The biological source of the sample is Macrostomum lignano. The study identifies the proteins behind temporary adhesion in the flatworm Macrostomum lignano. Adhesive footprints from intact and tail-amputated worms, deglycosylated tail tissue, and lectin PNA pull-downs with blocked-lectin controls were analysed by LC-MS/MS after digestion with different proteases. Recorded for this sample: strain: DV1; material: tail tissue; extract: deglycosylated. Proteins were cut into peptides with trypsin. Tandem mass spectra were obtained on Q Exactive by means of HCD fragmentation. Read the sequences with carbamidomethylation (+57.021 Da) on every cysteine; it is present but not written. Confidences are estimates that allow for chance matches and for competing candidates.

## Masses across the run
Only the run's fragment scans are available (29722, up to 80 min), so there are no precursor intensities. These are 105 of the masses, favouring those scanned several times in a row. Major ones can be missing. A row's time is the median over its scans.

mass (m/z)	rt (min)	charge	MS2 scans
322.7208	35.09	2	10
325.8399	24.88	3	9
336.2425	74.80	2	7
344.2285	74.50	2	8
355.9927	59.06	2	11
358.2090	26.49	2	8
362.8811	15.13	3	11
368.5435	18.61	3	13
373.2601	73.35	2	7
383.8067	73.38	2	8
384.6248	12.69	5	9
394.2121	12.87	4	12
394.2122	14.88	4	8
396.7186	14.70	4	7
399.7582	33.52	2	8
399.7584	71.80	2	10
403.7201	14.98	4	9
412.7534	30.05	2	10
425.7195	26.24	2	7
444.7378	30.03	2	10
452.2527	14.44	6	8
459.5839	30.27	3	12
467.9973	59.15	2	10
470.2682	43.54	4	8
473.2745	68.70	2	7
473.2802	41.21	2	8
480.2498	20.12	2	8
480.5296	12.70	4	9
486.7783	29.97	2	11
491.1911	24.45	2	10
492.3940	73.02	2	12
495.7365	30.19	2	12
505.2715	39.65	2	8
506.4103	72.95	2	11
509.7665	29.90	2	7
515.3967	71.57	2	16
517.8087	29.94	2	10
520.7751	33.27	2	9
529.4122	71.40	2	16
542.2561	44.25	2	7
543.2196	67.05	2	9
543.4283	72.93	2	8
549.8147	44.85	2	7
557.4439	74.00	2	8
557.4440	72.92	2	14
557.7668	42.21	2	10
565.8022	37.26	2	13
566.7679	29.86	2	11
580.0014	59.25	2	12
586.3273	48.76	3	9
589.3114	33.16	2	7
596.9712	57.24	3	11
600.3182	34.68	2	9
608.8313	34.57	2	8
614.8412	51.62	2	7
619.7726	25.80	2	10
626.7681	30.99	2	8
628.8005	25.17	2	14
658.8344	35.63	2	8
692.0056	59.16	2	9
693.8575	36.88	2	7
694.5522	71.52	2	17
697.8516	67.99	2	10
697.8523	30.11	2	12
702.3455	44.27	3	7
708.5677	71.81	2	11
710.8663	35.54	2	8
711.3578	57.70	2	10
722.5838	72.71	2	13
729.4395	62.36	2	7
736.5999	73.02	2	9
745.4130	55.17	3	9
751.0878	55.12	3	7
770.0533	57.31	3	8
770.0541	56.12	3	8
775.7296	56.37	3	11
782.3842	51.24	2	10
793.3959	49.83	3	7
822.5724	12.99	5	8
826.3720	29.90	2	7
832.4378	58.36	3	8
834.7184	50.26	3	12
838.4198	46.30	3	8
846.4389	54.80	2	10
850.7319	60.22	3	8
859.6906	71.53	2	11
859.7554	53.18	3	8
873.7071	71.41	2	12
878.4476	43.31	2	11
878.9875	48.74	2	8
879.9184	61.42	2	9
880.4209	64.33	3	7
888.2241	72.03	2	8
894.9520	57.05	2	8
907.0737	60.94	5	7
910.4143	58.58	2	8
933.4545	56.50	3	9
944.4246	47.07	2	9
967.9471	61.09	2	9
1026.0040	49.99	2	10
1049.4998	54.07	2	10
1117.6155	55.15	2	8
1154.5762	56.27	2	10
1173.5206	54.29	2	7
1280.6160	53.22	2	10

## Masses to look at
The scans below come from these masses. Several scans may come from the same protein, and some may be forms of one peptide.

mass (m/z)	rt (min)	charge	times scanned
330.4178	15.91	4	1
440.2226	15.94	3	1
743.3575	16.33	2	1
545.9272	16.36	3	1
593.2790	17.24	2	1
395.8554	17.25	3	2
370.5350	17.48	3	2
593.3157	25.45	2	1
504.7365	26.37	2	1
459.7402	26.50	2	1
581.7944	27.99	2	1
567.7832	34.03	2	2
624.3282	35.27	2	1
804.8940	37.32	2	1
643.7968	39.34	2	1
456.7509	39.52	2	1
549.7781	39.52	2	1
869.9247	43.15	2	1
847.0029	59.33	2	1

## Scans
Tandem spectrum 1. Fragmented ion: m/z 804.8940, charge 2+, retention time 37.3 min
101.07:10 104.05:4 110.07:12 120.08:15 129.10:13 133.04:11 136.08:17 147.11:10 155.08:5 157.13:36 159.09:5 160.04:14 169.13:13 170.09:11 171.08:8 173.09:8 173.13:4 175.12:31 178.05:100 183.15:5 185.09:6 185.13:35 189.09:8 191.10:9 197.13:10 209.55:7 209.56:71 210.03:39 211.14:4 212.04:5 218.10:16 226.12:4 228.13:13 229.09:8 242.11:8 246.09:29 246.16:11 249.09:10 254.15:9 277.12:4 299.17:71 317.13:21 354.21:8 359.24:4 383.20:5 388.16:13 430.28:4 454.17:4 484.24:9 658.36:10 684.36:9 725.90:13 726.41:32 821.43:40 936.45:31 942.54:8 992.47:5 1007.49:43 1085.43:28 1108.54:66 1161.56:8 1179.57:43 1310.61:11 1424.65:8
Plausible peptides:
1) AINMATADYNNALAR (0.99)
Source protein: RIB43A-like with coiled-coils protein 2 (BOX15_Mlig024311g1, A0A267E4H6)
Fragment matches: 175.12 y1, 246.16 y2, 359.24 y3, 430.28 y4, 658.36 y6, 821.43 y7, 936.45 y8, 1007.49 y9, 1108.54 y10, 1179.57 y11, 1310.61 y12, 1424.65 y13, 185.13 b2, 299.17 b3, 1161.56 y11-H2O, 157.13 a2, 155.08 int. AT-H2O, 173.09 int. AT, 218.10 int. NM-CO, 228.13 int. IN, 229.09 int. NN, 246.09 int. NM, 317.13 int. NMA, 104.05 M immonium, 136.08 Y immonium

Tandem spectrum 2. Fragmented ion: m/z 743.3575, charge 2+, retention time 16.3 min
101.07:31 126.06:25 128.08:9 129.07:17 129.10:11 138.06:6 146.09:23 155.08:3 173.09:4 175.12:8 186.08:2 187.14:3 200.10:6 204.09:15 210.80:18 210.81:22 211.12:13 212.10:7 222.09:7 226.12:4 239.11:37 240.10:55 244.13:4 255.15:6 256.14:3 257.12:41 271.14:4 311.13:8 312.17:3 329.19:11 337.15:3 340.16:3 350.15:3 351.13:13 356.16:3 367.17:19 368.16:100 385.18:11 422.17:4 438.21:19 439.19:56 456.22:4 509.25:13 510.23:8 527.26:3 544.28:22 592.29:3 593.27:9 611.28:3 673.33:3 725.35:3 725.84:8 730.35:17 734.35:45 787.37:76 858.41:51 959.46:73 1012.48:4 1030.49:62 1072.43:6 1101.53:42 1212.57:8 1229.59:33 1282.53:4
Plausible peptides:
1) QQQAATAGGESGAGPR (0.99)
Source protein: RRM domain-containing protein (BOX15_Mlig012539g2, A0A267G2Y4)
Fragment matches: 175.12 y1, 329.19 y3, 544.28 y6, 673.33 y7, 730.35 y8, 787.37 y9, 858.41 y10, 959.46 y11, 1030.49 y12, 1101.53 y13, 1229.59 y14, 257.12 b2, 385.18 b3, 456.22 b4, 527.26 b5, 255.15 y2-NH3, 312.17 y3-NH3, 1012.48 y12-H2O, 1212.57 y14-NH3, 239.11 b2-H2O, 240.10 b2-NH3, 367.17 b3-H2O, 368.16 b3-NH3, 438.21 b4-H2O, 439.19 b4-NH3, 509.25 b5-H2O, 510.23 b5-NH3, 611.28 b6-NH3, 101.07 a1, 734.35 p-H2O^2+, 129.07 int. AG, 155.08 int. GP, 173.09 int. AT, 200.10 int. QA, 226.12 int. AGP, 244.13 int. AAT, 271.14 int. QAA

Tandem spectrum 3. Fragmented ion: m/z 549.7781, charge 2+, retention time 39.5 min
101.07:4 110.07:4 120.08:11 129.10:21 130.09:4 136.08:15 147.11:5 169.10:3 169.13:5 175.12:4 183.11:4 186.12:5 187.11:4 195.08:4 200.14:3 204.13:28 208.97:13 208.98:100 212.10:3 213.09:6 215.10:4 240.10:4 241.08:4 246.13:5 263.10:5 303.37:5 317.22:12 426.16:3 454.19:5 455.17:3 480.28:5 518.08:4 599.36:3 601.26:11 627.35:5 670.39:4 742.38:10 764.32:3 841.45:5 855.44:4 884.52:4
Plausible peptides:
1) QEVDFYLGK (0.99)
Source protein: Large ribosomal subunit protein eL33 (BOX15_Mlig008195g1, A0A267DLI2)
Fragment matches: 147.11 y1, 204.13 y2, 317.22 y3, 480.28 y4, 627.35 y5, 742.38 y6, 841.45 y7, 129.10 y1-H2O, 130.09 y1-NH3, 186.12 y2-H2O, 187.11 y2-NH3, 240.10 b2-H2O, 241.08 b2-NH3, 454.19 b4-H2O, 455.17 b4-NH3, 601.26 b5-H2O, 764.32 b6-H2O, 101.07 a1, 426.16 int. DFY, 120.08 F immonium, 136.08 Y immonium

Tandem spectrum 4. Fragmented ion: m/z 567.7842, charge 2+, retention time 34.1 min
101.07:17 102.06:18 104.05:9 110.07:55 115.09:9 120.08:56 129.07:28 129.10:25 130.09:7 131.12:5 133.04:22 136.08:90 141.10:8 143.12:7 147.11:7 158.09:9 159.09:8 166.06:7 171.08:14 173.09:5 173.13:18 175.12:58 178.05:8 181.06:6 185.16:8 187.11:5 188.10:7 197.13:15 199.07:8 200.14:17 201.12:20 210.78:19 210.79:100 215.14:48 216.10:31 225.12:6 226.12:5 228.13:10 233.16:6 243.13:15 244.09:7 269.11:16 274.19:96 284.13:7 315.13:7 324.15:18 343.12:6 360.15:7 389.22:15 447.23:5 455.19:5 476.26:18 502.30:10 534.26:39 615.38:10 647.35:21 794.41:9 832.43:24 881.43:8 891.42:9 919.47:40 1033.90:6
Plausible peptides:
1) TNSGCLLDVR (0.99)
Source protein: Rhodanese domain-containing protein (BOX15_Mlig024498g1, A0A267FDH2)
Fragment matches: 175.12 y1, 274.19 y2, 389.22 y3, 502.30 y4, 615.38 y5, 832.43 y7, 919.47 y8, 216.10 b2, 360.15 b4, 158.09 y1-NH3, 199.07 b2-NH3, 343.12 b4-NH3, 188.10 a2, 133.04 C(cam) immonium

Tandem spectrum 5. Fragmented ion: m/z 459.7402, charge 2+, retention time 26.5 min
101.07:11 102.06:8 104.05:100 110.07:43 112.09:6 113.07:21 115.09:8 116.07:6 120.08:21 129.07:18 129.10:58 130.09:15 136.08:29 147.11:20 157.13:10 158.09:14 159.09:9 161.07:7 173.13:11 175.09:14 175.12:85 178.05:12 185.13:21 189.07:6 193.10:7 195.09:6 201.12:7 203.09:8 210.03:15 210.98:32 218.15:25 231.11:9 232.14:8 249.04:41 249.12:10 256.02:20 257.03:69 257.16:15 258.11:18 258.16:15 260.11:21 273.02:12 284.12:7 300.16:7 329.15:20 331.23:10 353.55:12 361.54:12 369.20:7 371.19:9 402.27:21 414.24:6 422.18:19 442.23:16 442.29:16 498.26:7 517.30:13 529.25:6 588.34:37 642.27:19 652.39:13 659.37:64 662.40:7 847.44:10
Plausible peptides:
1) AGMAADALAK (0.99)
Source protein: Rhodanese domain-containing protein (BOX15_Mlig024498g1, A0A267FDH2)
Fragment matches: 147.11 y1, 218.15 y2, 331.23 y3, 402.27 y4, 517.30 y5, 588.34 y6, 659.37 y7, 847.44 y9, 129.07 b2, 260.11 b3, 129.10 y1-H2O, 130.09 y1-NH3, 201.12 y2-NH3, 101.07 a2, 258.11 int. AAD, 300.16 int. DAL, 329.15 int. AADA, 371.19 int. ADAL, 104.05 M immonium

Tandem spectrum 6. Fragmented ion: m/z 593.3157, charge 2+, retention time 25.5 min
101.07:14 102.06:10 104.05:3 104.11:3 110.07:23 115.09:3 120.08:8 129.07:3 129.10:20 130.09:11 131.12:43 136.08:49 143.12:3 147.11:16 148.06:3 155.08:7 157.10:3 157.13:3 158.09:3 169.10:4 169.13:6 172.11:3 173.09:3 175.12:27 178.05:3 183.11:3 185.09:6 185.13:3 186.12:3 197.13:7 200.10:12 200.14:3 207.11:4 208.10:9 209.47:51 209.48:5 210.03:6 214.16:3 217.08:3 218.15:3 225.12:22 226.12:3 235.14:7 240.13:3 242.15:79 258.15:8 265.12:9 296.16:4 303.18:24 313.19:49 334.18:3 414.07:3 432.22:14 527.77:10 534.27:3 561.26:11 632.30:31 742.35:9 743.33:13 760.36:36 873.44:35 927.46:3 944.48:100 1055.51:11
Plausible peptides:
1) IQALQAEEQR (0.99)
Source protein: RIB43A-like with coiled-coils protein 2 (BOX15_Mlig024311g1, A0A267E4H6)
Fragment matches: 175.12 y1, 303.18 y2, 432.22 y3, 561.26 y4, 632.30 y5, 760.36 y6, 873.44 y7, 944.48 y8, 242.15 b2, 313.19 b3, 158.09 y1-NH3, 742.35 y6-H2O, 743.33 y6-NH3, 927.46 y8-NH3, 1055.51 y9-NH3, 527.77 y9-H2O^2+, 225.12 b2-NH3, 296.16 b3-NH3, 214.16 a2, 157.13 int. AL-CO, 172.11 int. QA-CO, 185.13 int. AL, 200.10 int. QA, 101.07 Q immonium, 102.06 E immonium

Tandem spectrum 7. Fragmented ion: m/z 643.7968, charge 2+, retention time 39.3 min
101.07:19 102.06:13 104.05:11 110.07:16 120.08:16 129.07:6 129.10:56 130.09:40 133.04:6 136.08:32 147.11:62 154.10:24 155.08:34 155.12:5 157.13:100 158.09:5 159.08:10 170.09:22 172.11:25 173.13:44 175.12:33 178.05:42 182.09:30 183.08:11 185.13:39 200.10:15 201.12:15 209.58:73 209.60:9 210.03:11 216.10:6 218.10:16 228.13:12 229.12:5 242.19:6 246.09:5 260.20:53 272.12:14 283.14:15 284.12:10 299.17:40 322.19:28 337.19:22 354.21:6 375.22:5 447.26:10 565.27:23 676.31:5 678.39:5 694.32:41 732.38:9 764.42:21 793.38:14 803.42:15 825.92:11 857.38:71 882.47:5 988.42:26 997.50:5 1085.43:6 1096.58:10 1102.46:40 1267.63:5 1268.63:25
Plausible peptides:
1) ALNMYENEFR (0.99)
Source protein: RIB43A-like with coiled-coils protein 2 (BOX15_Mlig024311g1, A0A267E4H6)
Fragment matches: 175.12 y1, 322.19 y2, 565.27 y4, 694.32 y5, 857.38 y6, 988.42 y7, 1102.46 y8, 185.13 b2, 299.17 b3, 158.09 y1-NH3, 676.31 y5-H2O, 1085.43 y8-NH3, 157.13 a2, 102.06 E immonium, 104.05 M immonium, 120.08 F immonium, 136.08 Y immonium

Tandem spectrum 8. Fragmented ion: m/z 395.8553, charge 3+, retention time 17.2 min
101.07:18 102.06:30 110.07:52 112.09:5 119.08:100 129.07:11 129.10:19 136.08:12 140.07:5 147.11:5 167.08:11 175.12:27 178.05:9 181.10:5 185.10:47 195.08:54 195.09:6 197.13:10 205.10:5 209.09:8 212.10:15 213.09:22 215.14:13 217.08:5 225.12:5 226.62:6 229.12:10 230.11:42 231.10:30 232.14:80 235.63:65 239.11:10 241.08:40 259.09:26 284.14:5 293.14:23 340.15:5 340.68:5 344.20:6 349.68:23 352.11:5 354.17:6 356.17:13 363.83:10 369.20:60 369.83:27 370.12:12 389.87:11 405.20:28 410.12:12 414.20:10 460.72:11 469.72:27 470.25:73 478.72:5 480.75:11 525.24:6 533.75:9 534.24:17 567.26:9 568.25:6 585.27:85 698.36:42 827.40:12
Plausible peptides:
1) TQEELDTHGR (0.99)
Source protein: Rhodanese domain-containing protein (BOX15_Mlig024498g1, A0A267FDH2)
Fragment matches: 175.12 y1, 232.14 y2, 369.20 y3, 185.10 y3^2+, 470.25 y4, 235.63 y4^2+, 585.27 y5, 293.14 y5^2+, 698.36 y6, 349.68 y6^2+, 827.40 y7, 414.20 y7^2+, 478.72 y8^2+, 230.11 b2, 226.62 y4-H2O^2+, 567.26 y5-H2O, 568.25 y5-NH3, 284.14 y5-H2O^2+, 340.68 y6-H2O^2+, 405.20 y7-H2O^2+, 469.72 y8-H2O^2+, 533.75 y9-H2O^2+, 534.24 y9-NH3^2+, 212.10 b2-H2O, 213.09 b2-NH3, 195.09 int. HG, 217.08 int. DT, 229.12 int. LD, 231.10 int. EE-CO, 239.11 int. TH, 241.08 int. EE-H2O, 259.09 int. EE, 101.07 Q immonium, 102.06 E immonium, 110.07 H immonium, 112.09 R-NH3 immonium

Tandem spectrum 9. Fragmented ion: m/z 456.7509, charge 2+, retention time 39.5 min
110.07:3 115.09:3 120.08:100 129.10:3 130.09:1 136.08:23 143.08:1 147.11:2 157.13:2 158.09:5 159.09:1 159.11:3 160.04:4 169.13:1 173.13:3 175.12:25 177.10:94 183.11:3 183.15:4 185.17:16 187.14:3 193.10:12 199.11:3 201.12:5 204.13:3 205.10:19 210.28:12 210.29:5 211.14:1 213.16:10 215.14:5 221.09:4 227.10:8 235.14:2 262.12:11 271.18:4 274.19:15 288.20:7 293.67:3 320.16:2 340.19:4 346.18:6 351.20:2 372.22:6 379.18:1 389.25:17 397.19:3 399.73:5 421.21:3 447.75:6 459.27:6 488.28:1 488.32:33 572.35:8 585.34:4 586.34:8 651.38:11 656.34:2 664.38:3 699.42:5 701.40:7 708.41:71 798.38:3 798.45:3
Plausible peptides:
1) GFGYVTLR (0.99)
Source protein: RRM domain-containing protein (BOX15_Mlig012539g2, A0A267G2Y4)
Fragment matches: 175.12 y1, 288.20 y2, 389.25 y3, 488.32 y4, 651.38 y5, 708.41 y6, 205.10 b2, 262.12 b3, 158.09 y1-NH3, 271.18 y2-NH3, 372.22 y3-NH3, 177.10 a2, 447.75 p-H2O^2+, 173.13 int. VT-CO, 183.11 int. VT-H2O, 187.14 int. TL-CO, 193.10 int. GY-CO, 201.12 int. VT, 215.14 int. TL, 221.09 int. GY, 320.16 int. GYV, 421.21 int. GYVT, 120.08 F immonium, 136.08 Y immonium

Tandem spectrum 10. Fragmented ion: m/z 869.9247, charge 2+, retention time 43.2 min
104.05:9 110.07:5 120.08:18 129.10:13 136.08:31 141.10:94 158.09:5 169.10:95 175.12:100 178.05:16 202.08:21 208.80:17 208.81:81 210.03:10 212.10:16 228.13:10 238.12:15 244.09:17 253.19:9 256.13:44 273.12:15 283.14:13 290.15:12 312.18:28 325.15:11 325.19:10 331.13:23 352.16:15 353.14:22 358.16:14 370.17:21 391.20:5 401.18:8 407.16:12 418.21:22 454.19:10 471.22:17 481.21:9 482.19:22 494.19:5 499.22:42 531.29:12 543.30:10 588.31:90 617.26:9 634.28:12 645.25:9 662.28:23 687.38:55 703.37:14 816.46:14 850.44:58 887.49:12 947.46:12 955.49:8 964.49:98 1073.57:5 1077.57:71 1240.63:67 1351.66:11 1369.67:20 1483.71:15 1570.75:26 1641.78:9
Plausible peptides:
1) PASNEYLNYVGLQDR (0.99)
Source protein: Transporter (A0A1I8H343)
Fragment matches: 175.12 y1, 290.15 y2, 418.21 y3, 531.29 y4, 588.31 y5, 687.38 y6, 850.44 y7, 964.49 y8, 1077.57 y9, 1240.63 y10, 1369.67 y11, 1483.71 y12, 1570.75 y13, 1641.78 y14, 169.10 b2, 256.13 b3, 370.17 b4, 499.22 b5, 662.28 b6, 158.09 y1-NH3, 273.12 y2-NH3, 401.18 y3-NH3, 947.46 y8-NH3, 1351.66 y11-H2O, 238.12 b3-H2O, 352.16 b4-H2O, 353.14 b4-NH3, 481.21 b5-H2O, 482.19 b5-NH3, 645.25 b6-NH3, 141.10 a2, 228.13 a3, 471.22 a5, 634.28 a6, 202.08 int. SN, 244.09 int. NE, 331.13 int. SNE, 391.20 int. YLN, 407.16 int. NEY, 494.19 int. SNEY, 136.08 Y immonium

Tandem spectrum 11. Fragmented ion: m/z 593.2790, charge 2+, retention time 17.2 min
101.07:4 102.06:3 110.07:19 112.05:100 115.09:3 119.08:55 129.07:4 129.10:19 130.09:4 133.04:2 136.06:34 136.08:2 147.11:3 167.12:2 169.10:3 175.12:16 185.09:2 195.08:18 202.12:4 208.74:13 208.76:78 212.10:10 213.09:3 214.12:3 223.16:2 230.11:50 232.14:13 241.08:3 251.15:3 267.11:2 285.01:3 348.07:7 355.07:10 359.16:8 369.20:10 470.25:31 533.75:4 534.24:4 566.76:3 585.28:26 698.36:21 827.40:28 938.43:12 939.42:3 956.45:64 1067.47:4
Same neutral mass as scan 8, at another charge and at about the same time. Recurring here: scan 8's b2, y1, y2, y3, y4, y5, y6 and y7.
Plausible peptides:
1) TQEELDTHGR (0.99)
Source protein: Rhodanese domain-containing protein (BOX15_Mlig024498g1, A0A267FDH2)
Fragment matches: 175.12 y1, 232.14 y2, 369.20 y3, 470.25 y4, 585.28 y5, 698.36 y6, 827.40 y7, 956.45 y8, 230.11 b2, 359.16 b3, 938.43 y8-H2O, 939.42 y8-NH3, 1067.47 y9-NH3, 533.75 y9-H2O^2+, 534.24 y9-NH3^2+, 212.10 b2-H2O, 213.09 b2-NH3, 202.12 a2, 101.07 Q immonium, 102.06 E immonium, 110.07 H immonium

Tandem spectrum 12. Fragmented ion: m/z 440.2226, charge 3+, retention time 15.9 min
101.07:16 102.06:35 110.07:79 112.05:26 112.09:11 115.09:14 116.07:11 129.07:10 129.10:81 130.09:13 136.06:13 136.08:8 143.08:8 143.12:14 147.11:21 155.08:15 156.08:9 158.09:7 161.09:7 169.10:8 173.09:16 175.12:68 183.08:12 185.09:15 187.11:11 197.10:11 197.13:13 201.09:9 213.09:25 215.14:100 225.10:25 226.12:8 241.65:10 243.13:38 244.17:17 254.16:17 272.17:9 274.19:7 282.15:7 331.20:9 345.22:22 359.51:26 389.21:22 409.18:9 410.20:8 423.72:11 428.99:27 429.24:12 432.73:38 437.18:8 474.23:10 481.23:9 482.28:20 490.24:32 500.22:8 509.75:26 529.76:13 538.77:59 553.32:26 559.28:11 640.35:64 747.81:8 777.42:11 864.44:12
Plausible peptides:
1) LEPDSHSAHAVR (0.99)
Source protein: Ig-like domain-containing protein (BOX15_Mlig013657g1, A0A267DY46)
Fragment matches: 175.12 y1, 274.19 y2, 345.22 y3, 482.28 y4, 241.65 y4^2+, 553.32 y5, 640.35 y6, 777.42 y7, 389.21 y7^2+, 864.44 y8, 432.73 y8^2+, 490.24 y9^2+, 538.77 y10^2+, 359.51 y10^3+, 243.13 b2, 158.09 y1-NH3, 423.72 y8-H2O^2+, 481.23 y9-H2O^2+, 529.76 y10-H2O^2+, 215.14 a2, 185.09 int. PD-CO, 197.10 int. SH-CO, 213.09 int. PD, 225.10 int. SH, 437.18 int. PDSH, 102.06 E immonium, 110.07 H immonium, 112.09 R-NH3 immonium

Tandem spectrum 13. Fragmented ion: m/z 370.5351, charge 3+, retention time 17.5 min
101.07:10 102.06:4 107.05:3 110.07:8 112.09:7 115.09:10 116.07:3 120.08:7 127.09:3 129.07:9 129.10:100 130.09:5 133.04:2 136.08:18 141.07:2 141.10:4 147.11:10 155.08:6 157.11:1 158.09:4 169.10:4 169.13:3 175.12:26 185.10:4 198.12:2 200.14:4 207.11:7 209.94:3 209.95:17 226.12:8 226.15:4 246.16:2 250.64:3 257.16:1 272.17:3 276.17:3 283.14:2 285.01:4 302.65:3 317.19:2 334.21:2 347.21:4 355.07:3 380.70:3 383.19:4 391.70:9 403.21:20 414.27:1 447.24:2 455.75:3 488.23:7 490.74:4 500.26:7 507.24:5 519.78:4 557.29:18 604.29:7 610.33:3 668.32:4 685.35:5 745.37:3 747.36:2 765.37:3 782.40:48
Plausible peptides:
1) AGAKPQGPPMR (0.99)
Source protein: RRM domain-containing protein (BOX15_Mlig012539g2, A0A267G2Y4)
Fragment matches: 175.12 y1, 403.21 y3, 500.26 y4, 250.64 y4^2+, 557.29 y5, 685.35 y6, 782.40 y7, 391.70 y7^2+, 455.75 y8^2+, 519.78 y10^2+, 129.07 b2, 610.33 b7, 157.11 y1-H2O, 158.09 y1-NH3, 668.32 y6-NH3, 765.37 y7-NH3, 383.19 y7-NH3^2+, 447.24 y8-NH3^2+, 101.07 a2, 257.16 int. GAK, 283.14 int. PQG, 112.09 R-NH3 immonium

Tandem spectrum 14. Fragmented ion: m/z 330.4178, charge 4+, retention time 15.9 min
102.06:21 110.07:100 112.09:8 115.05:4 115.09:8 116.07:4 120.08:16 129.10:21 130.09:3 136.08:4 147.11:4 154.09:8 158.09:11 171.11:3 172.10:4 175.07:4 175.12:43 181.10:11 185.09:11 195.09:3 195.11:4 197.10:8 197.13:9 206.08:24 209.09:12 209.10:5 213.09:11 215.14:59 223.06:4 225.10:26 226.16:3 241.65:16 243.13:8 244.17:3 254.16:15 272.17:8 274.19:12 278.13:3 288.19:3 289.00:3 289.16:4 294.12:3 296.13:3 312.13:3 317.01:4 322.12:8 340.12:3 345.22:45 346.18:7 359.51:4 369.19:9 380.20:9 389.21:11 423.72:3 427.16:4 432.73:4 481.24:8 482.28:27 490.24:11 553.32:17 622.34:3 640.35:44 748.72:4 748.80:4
The same neutral mass as scan 12, in a different charge state and at about the same time. Shared peaks include scan 12's y4, y4^2+, y5, y6, y7^2+, y8^2+, y9^2+ and y10^3+.
Plausible peptides:
1) LEPDSHSAHAVR (0.99)
Source protein: Ig-like domain-containing protein (BOX15_Mlig013657g1, A0A267DY46)
Fragment matches: 175.12 y1, 274.19 y2, 345.22 y3, 482.28 y4, 241.65 y4^2+, 553.32 y5, 640.35 y6, 389.21 y7^2+, 432.73 y8^2+, 490.24 y9^2+, 359.51 y10^3+, 243.13 b2, 158.09 y1-NH3, 622.34 y6-H2O, 380.20 y7-H2O^2+, 423.72 y8-H2O^2+, 481.24 y9-H2O^2+, 215.14 a2, 171.11 int. AV, 185.09 int. PD-CO, 197.10 int. SH-CO, 209.10 int. AH, 213.09 int. PD, 225.10 int. SH, 278.13 int. HSA-H2O, 294.12 int. SHS-H2O, 296.13 int. HSA, 312.13 int. SHS, 322.12 int. DSH-H2O, 340.12 int. DSH, 427.16 int. DSHS, 102.06 E immonium, 110.07 H immonium, 112.09 R-NH3 immonium

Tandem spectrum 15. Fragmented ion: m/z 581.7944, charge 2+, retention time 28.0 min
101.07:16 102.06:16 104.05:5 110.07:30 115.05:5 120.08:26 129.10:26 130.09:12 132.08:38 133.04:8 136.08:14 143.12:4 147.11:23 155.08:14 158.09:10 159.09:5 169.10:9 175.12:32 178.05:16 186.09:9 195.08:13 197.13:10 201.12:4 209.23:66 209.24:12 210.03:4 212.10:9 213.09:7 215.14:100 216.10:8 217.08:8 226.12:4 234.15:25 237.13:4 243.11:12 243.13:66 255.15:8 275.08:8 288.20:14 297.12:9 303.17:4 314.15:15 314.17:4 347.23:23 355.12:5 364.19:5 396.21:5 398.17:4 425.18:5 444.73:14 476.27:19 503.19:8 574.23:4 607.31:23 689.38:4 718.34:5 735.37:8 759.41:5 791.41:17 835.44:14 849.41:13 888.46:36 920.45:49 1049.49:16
Plausible peptides:
1) IEANQMELSK (0.99)
Source protein: Transporter (A0A1I8H343)
Fragment matches: 147.11 y1, 234.15 y2, 347.23 y3, 476.27 y4, 607.31 y5, 735.37 y6, 849.41 y7, 920.45 y8, 1049.49 y9, 243.13 b2, 314.17 b3, 129.10 y1-H2O, 130.09 y1-NH3, 718.34 y6-NH3, 215.14 a2, 314.15 int. ANQ, 503.19 int. NQME, 101.07 Q immonium, 102.06 E immonium, 104.05 M immonium

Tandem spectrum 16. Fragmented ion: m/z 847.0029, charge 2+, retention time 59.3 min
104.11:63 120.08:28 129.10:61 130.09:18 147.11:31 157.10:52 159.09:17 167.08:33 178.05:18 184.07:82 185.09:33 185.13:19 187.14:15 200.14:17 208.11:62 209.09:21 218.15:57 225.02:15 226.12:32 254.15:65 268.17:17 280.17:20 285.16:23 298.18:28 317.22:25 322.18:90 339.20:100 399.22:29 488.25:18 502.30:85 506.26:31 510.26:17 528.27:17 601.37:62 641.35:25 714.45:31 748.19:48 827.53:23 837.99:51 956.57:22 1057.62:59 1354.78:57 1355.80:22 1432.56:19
Plausible peptides:
1) QPLPSLTEIIVGQVAK (0.99)
Source protein: V-type proton ATPase subunit C (A0A1I8IVF7)
Fragment matches: 147.11 y1, 218.15 y2, 317.22 y3, 502.30 y5, 601.37 y6, 714.45 y7, 827.53 y8, 956.57 y9, 1057.62 y10, 1354.78 y13, 226.12 b2, 339.20 b3, 129.10 y1-H2O, 130.09 y1-NH3, 200.14 y2-H2O, 208.11 b2-H2O, 209.09 b2-NH3, 322.18 b3-NH3, 506.26 b5-NH3, 837.99 p-H2O^2+, 157.10 int. VG, 167.08 int. PS-H2O, 185.09 int. PS, 280.17 int. LPS-H2O, 285.16 int. VGQ, 298.18 int. LPS, 399.22 int. PSLT, 641.35 int. PSLTEI

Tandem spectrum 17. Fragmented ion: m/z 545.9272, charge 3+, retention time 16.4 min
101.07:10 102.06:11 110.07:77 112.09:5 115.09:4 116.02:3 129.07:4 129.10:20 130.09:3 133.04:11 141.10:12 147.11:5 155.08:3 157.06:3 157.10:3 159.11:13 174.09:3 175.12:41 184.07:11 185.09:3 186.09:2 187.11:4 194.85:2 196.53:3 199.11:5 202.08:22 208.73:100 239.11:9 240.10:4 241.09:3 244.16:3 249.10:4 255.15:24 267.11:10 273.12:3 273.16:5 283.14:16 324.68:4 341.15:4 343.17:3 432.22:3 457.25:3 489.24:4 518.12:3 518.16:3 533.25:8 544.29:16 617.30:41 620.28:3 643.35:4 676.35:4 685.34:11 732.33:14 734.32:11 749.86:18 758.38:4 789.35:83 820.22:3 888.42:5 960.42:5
Plausible peptides:
1) HEGRPVPENSPTCR (0.90)
Source protein: Ig-like domain-containing protein (BOX15_Mlig013657g1, A0A267DY46)
Fragment matches: 175.12 y1, 533.25 y4, 620.28 y5, 734.32 y6, 960.42 y8, 685.34 y12^2+, 749.86 y13^2+, 267.11 b2, 676.35 b6, 249.10 b2-H2O, 239.11 a2, 341.15 int. PEN, 343.17 int. EGR, 102.06 E immonium, 110.07 H immonium, 112.09 R-NH3 immonium, 133.04 C(cam) immonium

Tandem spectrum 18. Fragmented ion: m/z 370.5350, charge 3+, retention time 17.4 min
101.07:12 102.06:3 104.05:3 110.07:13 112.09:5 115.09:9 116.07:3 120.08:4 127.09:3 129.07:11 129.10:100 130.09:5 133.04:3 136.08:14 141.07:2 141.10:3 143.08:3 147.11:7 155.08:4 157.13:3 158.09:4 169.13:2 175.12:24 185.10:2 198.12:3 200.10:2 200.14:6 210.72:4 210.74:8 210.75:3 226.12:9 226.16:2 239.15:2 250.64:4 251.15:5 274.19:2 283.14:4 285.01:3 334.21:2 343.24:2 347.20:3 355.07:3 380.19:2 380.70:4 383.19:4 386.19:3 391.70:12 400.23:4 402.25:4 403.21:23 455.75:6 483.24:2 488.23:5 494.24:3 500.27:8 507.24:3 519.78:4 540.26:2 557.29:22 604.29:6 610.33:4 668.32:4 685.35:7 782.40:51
The same precursor as scan 13 and at about the same time. Recurring here: scan 13's y4, y4^2+, y5, y6, y7, y7^2+, y8^2+ and y10^2+.
Plausible peptides:
1) AGAKPQGPPMR (0.99)
Source protein: RRM domain-containing protein (BOX15_Mlig012539g2, A0A267G2Y4)
Fragment matches: 175.12 y1, 403.21 y3, 500.27 y4, 250.64 y4^2+, 557.29 y5, 685.35 y6, 782.40 y7, 391.70 y7^2+, 455.75 y8^2+, 519.78 y10^2+, 129.07 b2, 200.10 b3, 610.33 b7, 158.09 y1-NH3, 386.19 y3-NH3, 483.24 y4-NH3, 540.26 y5-NH3, 668.32 y6-NH3, 383.19 y7-NH3^2+, 101.07 a2, 127.09 int. GP-CO, 155.08 int. GP, 198.12 int. PQ-CO, 200.14 int. AK, 226.12 int. PQ, 226.16 int. KP, 283.14 int. PQG, 380.19 int. PQGP, 104.05 M immonium, 112.09 R-NH3 immonium

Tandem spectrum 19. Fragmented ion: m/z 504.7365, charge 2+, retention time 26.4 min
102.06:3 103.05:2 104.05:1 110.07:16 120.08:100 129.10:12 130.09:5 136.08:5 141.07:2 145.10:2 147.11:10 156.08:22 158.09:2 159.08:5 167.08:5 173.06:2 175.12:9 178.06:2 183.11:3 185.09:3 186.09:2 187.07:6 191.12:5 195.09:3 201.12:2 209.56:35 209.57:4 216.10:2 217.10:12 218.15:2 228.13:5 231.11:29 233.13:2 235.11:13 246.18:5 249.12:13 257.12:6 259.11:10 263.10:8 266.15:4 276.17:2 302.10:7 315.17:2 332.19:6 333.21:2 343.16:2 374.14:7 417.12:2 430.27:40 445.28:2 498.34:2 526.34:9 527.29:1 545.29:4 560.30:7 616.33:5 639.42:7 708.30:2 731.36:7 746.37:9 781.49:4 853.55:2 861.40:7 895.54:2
Plausible peptides:
1) FDGEDLNAK (0.99)
Source protein: RIB43A-like with coiled-coils protein 2 (BOX15_Mlig024311g1, A0A267E4H6)
Fragment matches: 147.11 y1, 218.15 y2, 332.19 y3, 445.28 y4, 560.30 y5, 746.37 y7, 861.40 y8, 263.10 b2, 129.10 y1-H2O, 130.09 y1-NH3, 201.12 y2-NH3, 315.17 y3-NH3, 235.11 a2, 302.10 int. DGE, 343.16 int. DLN, 417.12 int. DGED, 102.06 E immonium, 120.08 F immonium
Probable second peptide in the scan: EFDADPSVK (2+, m/z 504.24): 246.18 y2, 333.21 y3, 430.27 y4, 545.29 y5, 616.33 y6, 731.36 y7

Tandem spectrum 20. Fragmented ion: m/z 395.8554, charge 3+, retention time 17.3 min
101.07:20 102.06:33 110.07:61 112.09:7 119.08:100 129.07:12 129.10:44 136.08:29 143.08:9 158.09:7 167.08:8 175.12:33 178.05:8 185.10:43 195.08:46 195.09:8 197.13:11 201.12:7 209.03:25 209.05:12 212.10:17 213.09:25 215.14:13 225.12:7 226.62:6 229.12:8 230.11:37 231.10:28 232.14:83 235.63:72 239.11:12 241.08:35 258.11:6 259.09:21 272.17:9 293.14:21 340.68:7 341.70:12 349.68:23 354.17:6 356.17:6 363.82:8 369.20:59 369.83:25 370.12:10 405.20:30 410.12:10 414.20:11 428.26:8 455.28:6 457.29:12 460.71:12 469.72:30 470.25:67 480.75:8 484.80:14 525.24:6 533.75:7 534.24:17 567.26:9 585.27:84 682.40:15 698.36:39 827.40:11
The same precursor as scan 8 and at about the same time. Recurring here: scan 8's y4, y4^2+, y5, y5^2+, y6, y6^2+, y7 and y7^2+.
Plausible peptides:
1) TQEELDTHGR (0.99)
Source protein: Rhodanese domain-containing protein (BOX15_Mlig024498g1, A0A267FDH2)
Fragment matches: 175.12 y1, 232.14 y2, 369.20 y3, 185.10 y3^2+, 470.25 y4, 235.63 y4^2+, 585.27 y5, 293.14 y5^2+, 698.36 y6, 349.68 y6^2+, 827.40 y7, 414.20 y7^2+, 230.11 b2, 158.09 y1-NH3, 226.62 y4-H2O^2+, 567.26 y5-H2O, 340.68 y6-H2O^2+, 405.20 y7-H2O^2+, 469.72 y8-H2O^2+, 533.75 y9-H2O^2+, 534.24 y9-NH3^2+, 212.10 b2-H2O, 213.09 b2-NH3, 195.09 int. HG, 201.12 int. LD-CO, 229.12 int. LD, 231.10 int. EE-CO, 239.11 int. TH, 241.08 int. EE-H2O, 258.11 int. QE, 259.09 int. EE, 101.07 Q immonium, 102.06 E immonium, 110.07 H immonium, 112.09 R-NH3 immonium

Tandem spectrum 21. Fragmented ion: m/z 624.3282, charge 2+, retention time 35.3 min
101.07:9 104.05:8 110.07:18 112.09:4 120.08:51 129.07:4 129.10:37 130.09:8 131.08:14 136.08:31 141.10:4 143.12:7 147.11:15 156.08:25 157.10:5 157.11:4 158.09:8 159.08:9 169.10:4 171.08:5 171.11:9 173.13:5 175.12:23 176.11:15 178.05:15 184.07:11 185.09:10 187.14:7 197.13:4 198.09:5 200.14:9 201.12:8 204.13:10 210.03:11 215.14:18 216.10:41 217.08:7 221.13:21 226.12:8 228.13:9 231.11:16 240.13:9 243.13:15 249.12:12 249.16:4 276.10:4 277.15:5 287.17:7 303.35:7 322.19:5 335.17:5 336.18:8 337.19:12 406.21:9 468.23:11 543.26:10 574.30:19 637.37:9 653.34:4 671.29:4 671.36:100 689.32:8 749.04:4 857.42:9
Plausible peptides:
1) FTTNLPPAAMGK (0.99)
Source protein: a variant or close relative of Large ribosomal subunit protein eL33 (BOX15_Mlig008195g1, A0A267DLI2)
Fragment matches: 147.11 y1, 204.13 y2, 335.17 y3, 406.21 y4, 574.30 y6, 671.36 y7, 336.18 y7^2+, 249.12 b2, 129.10 y1-H2O, 130.09 y1-NH3, 231.11 b2-H2O, 221.13 a2, 240.13 int. PAA, 337.19 int. PPAA, 468.23 int. PPAAM, 104.05 M immonium, 120.08 F immonium

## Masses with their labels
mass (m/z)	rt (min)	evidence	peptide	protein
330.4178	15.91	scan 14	LEPDSHSAHAVR	Ig-like domain-containing protein (A0A267DY46)
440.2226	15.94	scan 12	LEPDSHSAHAVR	Ig-like domain-containing protein (A0A267DY46)
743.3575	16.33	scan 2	QQQAATAGGESGAGPR	RRM domain-containing protein (A0A267G2Y4)
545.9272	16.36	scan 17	HEGRPVPENSPTCR	Ig-like domain-containing protein (A0A267DY46)
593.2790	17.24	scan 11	TQEELDTHGR	Rhodanese domain-containing protein (A0A267FDH2)
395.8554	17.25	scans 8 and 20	TQEELDTHGR	Rhodanese domain-containing protein (A0A267FDH2)
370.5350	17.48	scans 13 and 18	AGAKPQGPPMR	RRM domain-containing protein (A0A267G2Y4)
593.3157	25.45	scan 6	IQALQAEEQR	RIB43A-like with coiled-coils protein 2 (A0A267E4H6)
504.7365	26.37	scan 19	FDGEDLNAK	RIB43A-like with coiled-coils protein 2 (A0A267E4H6)
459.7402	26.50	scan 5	AGMAADALAK	Rhodanese domain-containing protein (A0A267FDH2)
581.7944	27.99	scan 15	IEANQMELSK	Transporter (A0A1I8H343)
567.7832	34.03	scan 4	TNSGCLLDVR	Rhodanese domain-containing protein (A0A267FDH2)
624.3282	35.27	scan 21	FTTNLPPAAMGK	a variant or close relative of Large ribosomal subunit protein eL33 (A0A267DLI2)
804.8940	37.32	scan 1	AINMATADYNNALAR	RIB43A-like with coiled-coils protein 2 (A0A267E4H6)
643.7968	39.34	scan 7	ALNMYENEFR	RIB43A-like with coiled-coils protein 2 (A0A267E4H6)
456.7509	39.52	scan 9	GFGYVTLR	RRM domain-containing protein (A0A267G2Y4)
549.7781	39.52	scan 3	QEVDFYLGK	Large ribosomal subunit protein eL33 (A0A267DLI2)
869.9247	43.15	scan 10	PASNEYLNYVGLQDR	Transporter (A0A1I8H343)
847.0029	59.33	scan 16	QPLPSLTEIIVGQVAK	V-type proton ATPase subunit C (A0A1I8IVF7)

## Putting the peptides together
- Scans 1, 6, 7 and 19: 4 peptides of RIB43A-like with coiled-coils protein 2 (BOX15_Mlig024311g1, A0A267E4H6). These scans cover residues 90-99, 142-150, 209-223 and 288-297 of its 379 residues.
- Scans 2, 9, 13 and 18: 3 peptides of RRM domain-containing protein (BOX15_Mlig012539g2, A0A267G2Y4). These scans cover residues 152-159, 267-277 and 556-571 of its 838 residues.
- Scans 3 and 21: 2 peptides of Large ribosomal subunit protein eL33 (BOX15_Mlig008195g1, A0A267DLI2) or of its close relatives.
- Scans 4, 5, 8, 11 and 20: 3 peptides of Rhodanese domain-containing protein (BOX15_Mlig024498g1, A0A267FDH2). These scans cover residues 16-35 and 83-92 of its 121 residues.
- Scans 10 and 15: 2 peptides of Transporter (A0A1I8H343). These scans cover residues 40-49 and 254-268 of its 826 residues.
- Scans 12, 14 and 17: 2 peptides of Ig-like domain-containing protein (BOX15_Mlig013657g1, A0A267DY46). These scans cover residues 361-372 and 3457-3470 of its 6790 residues.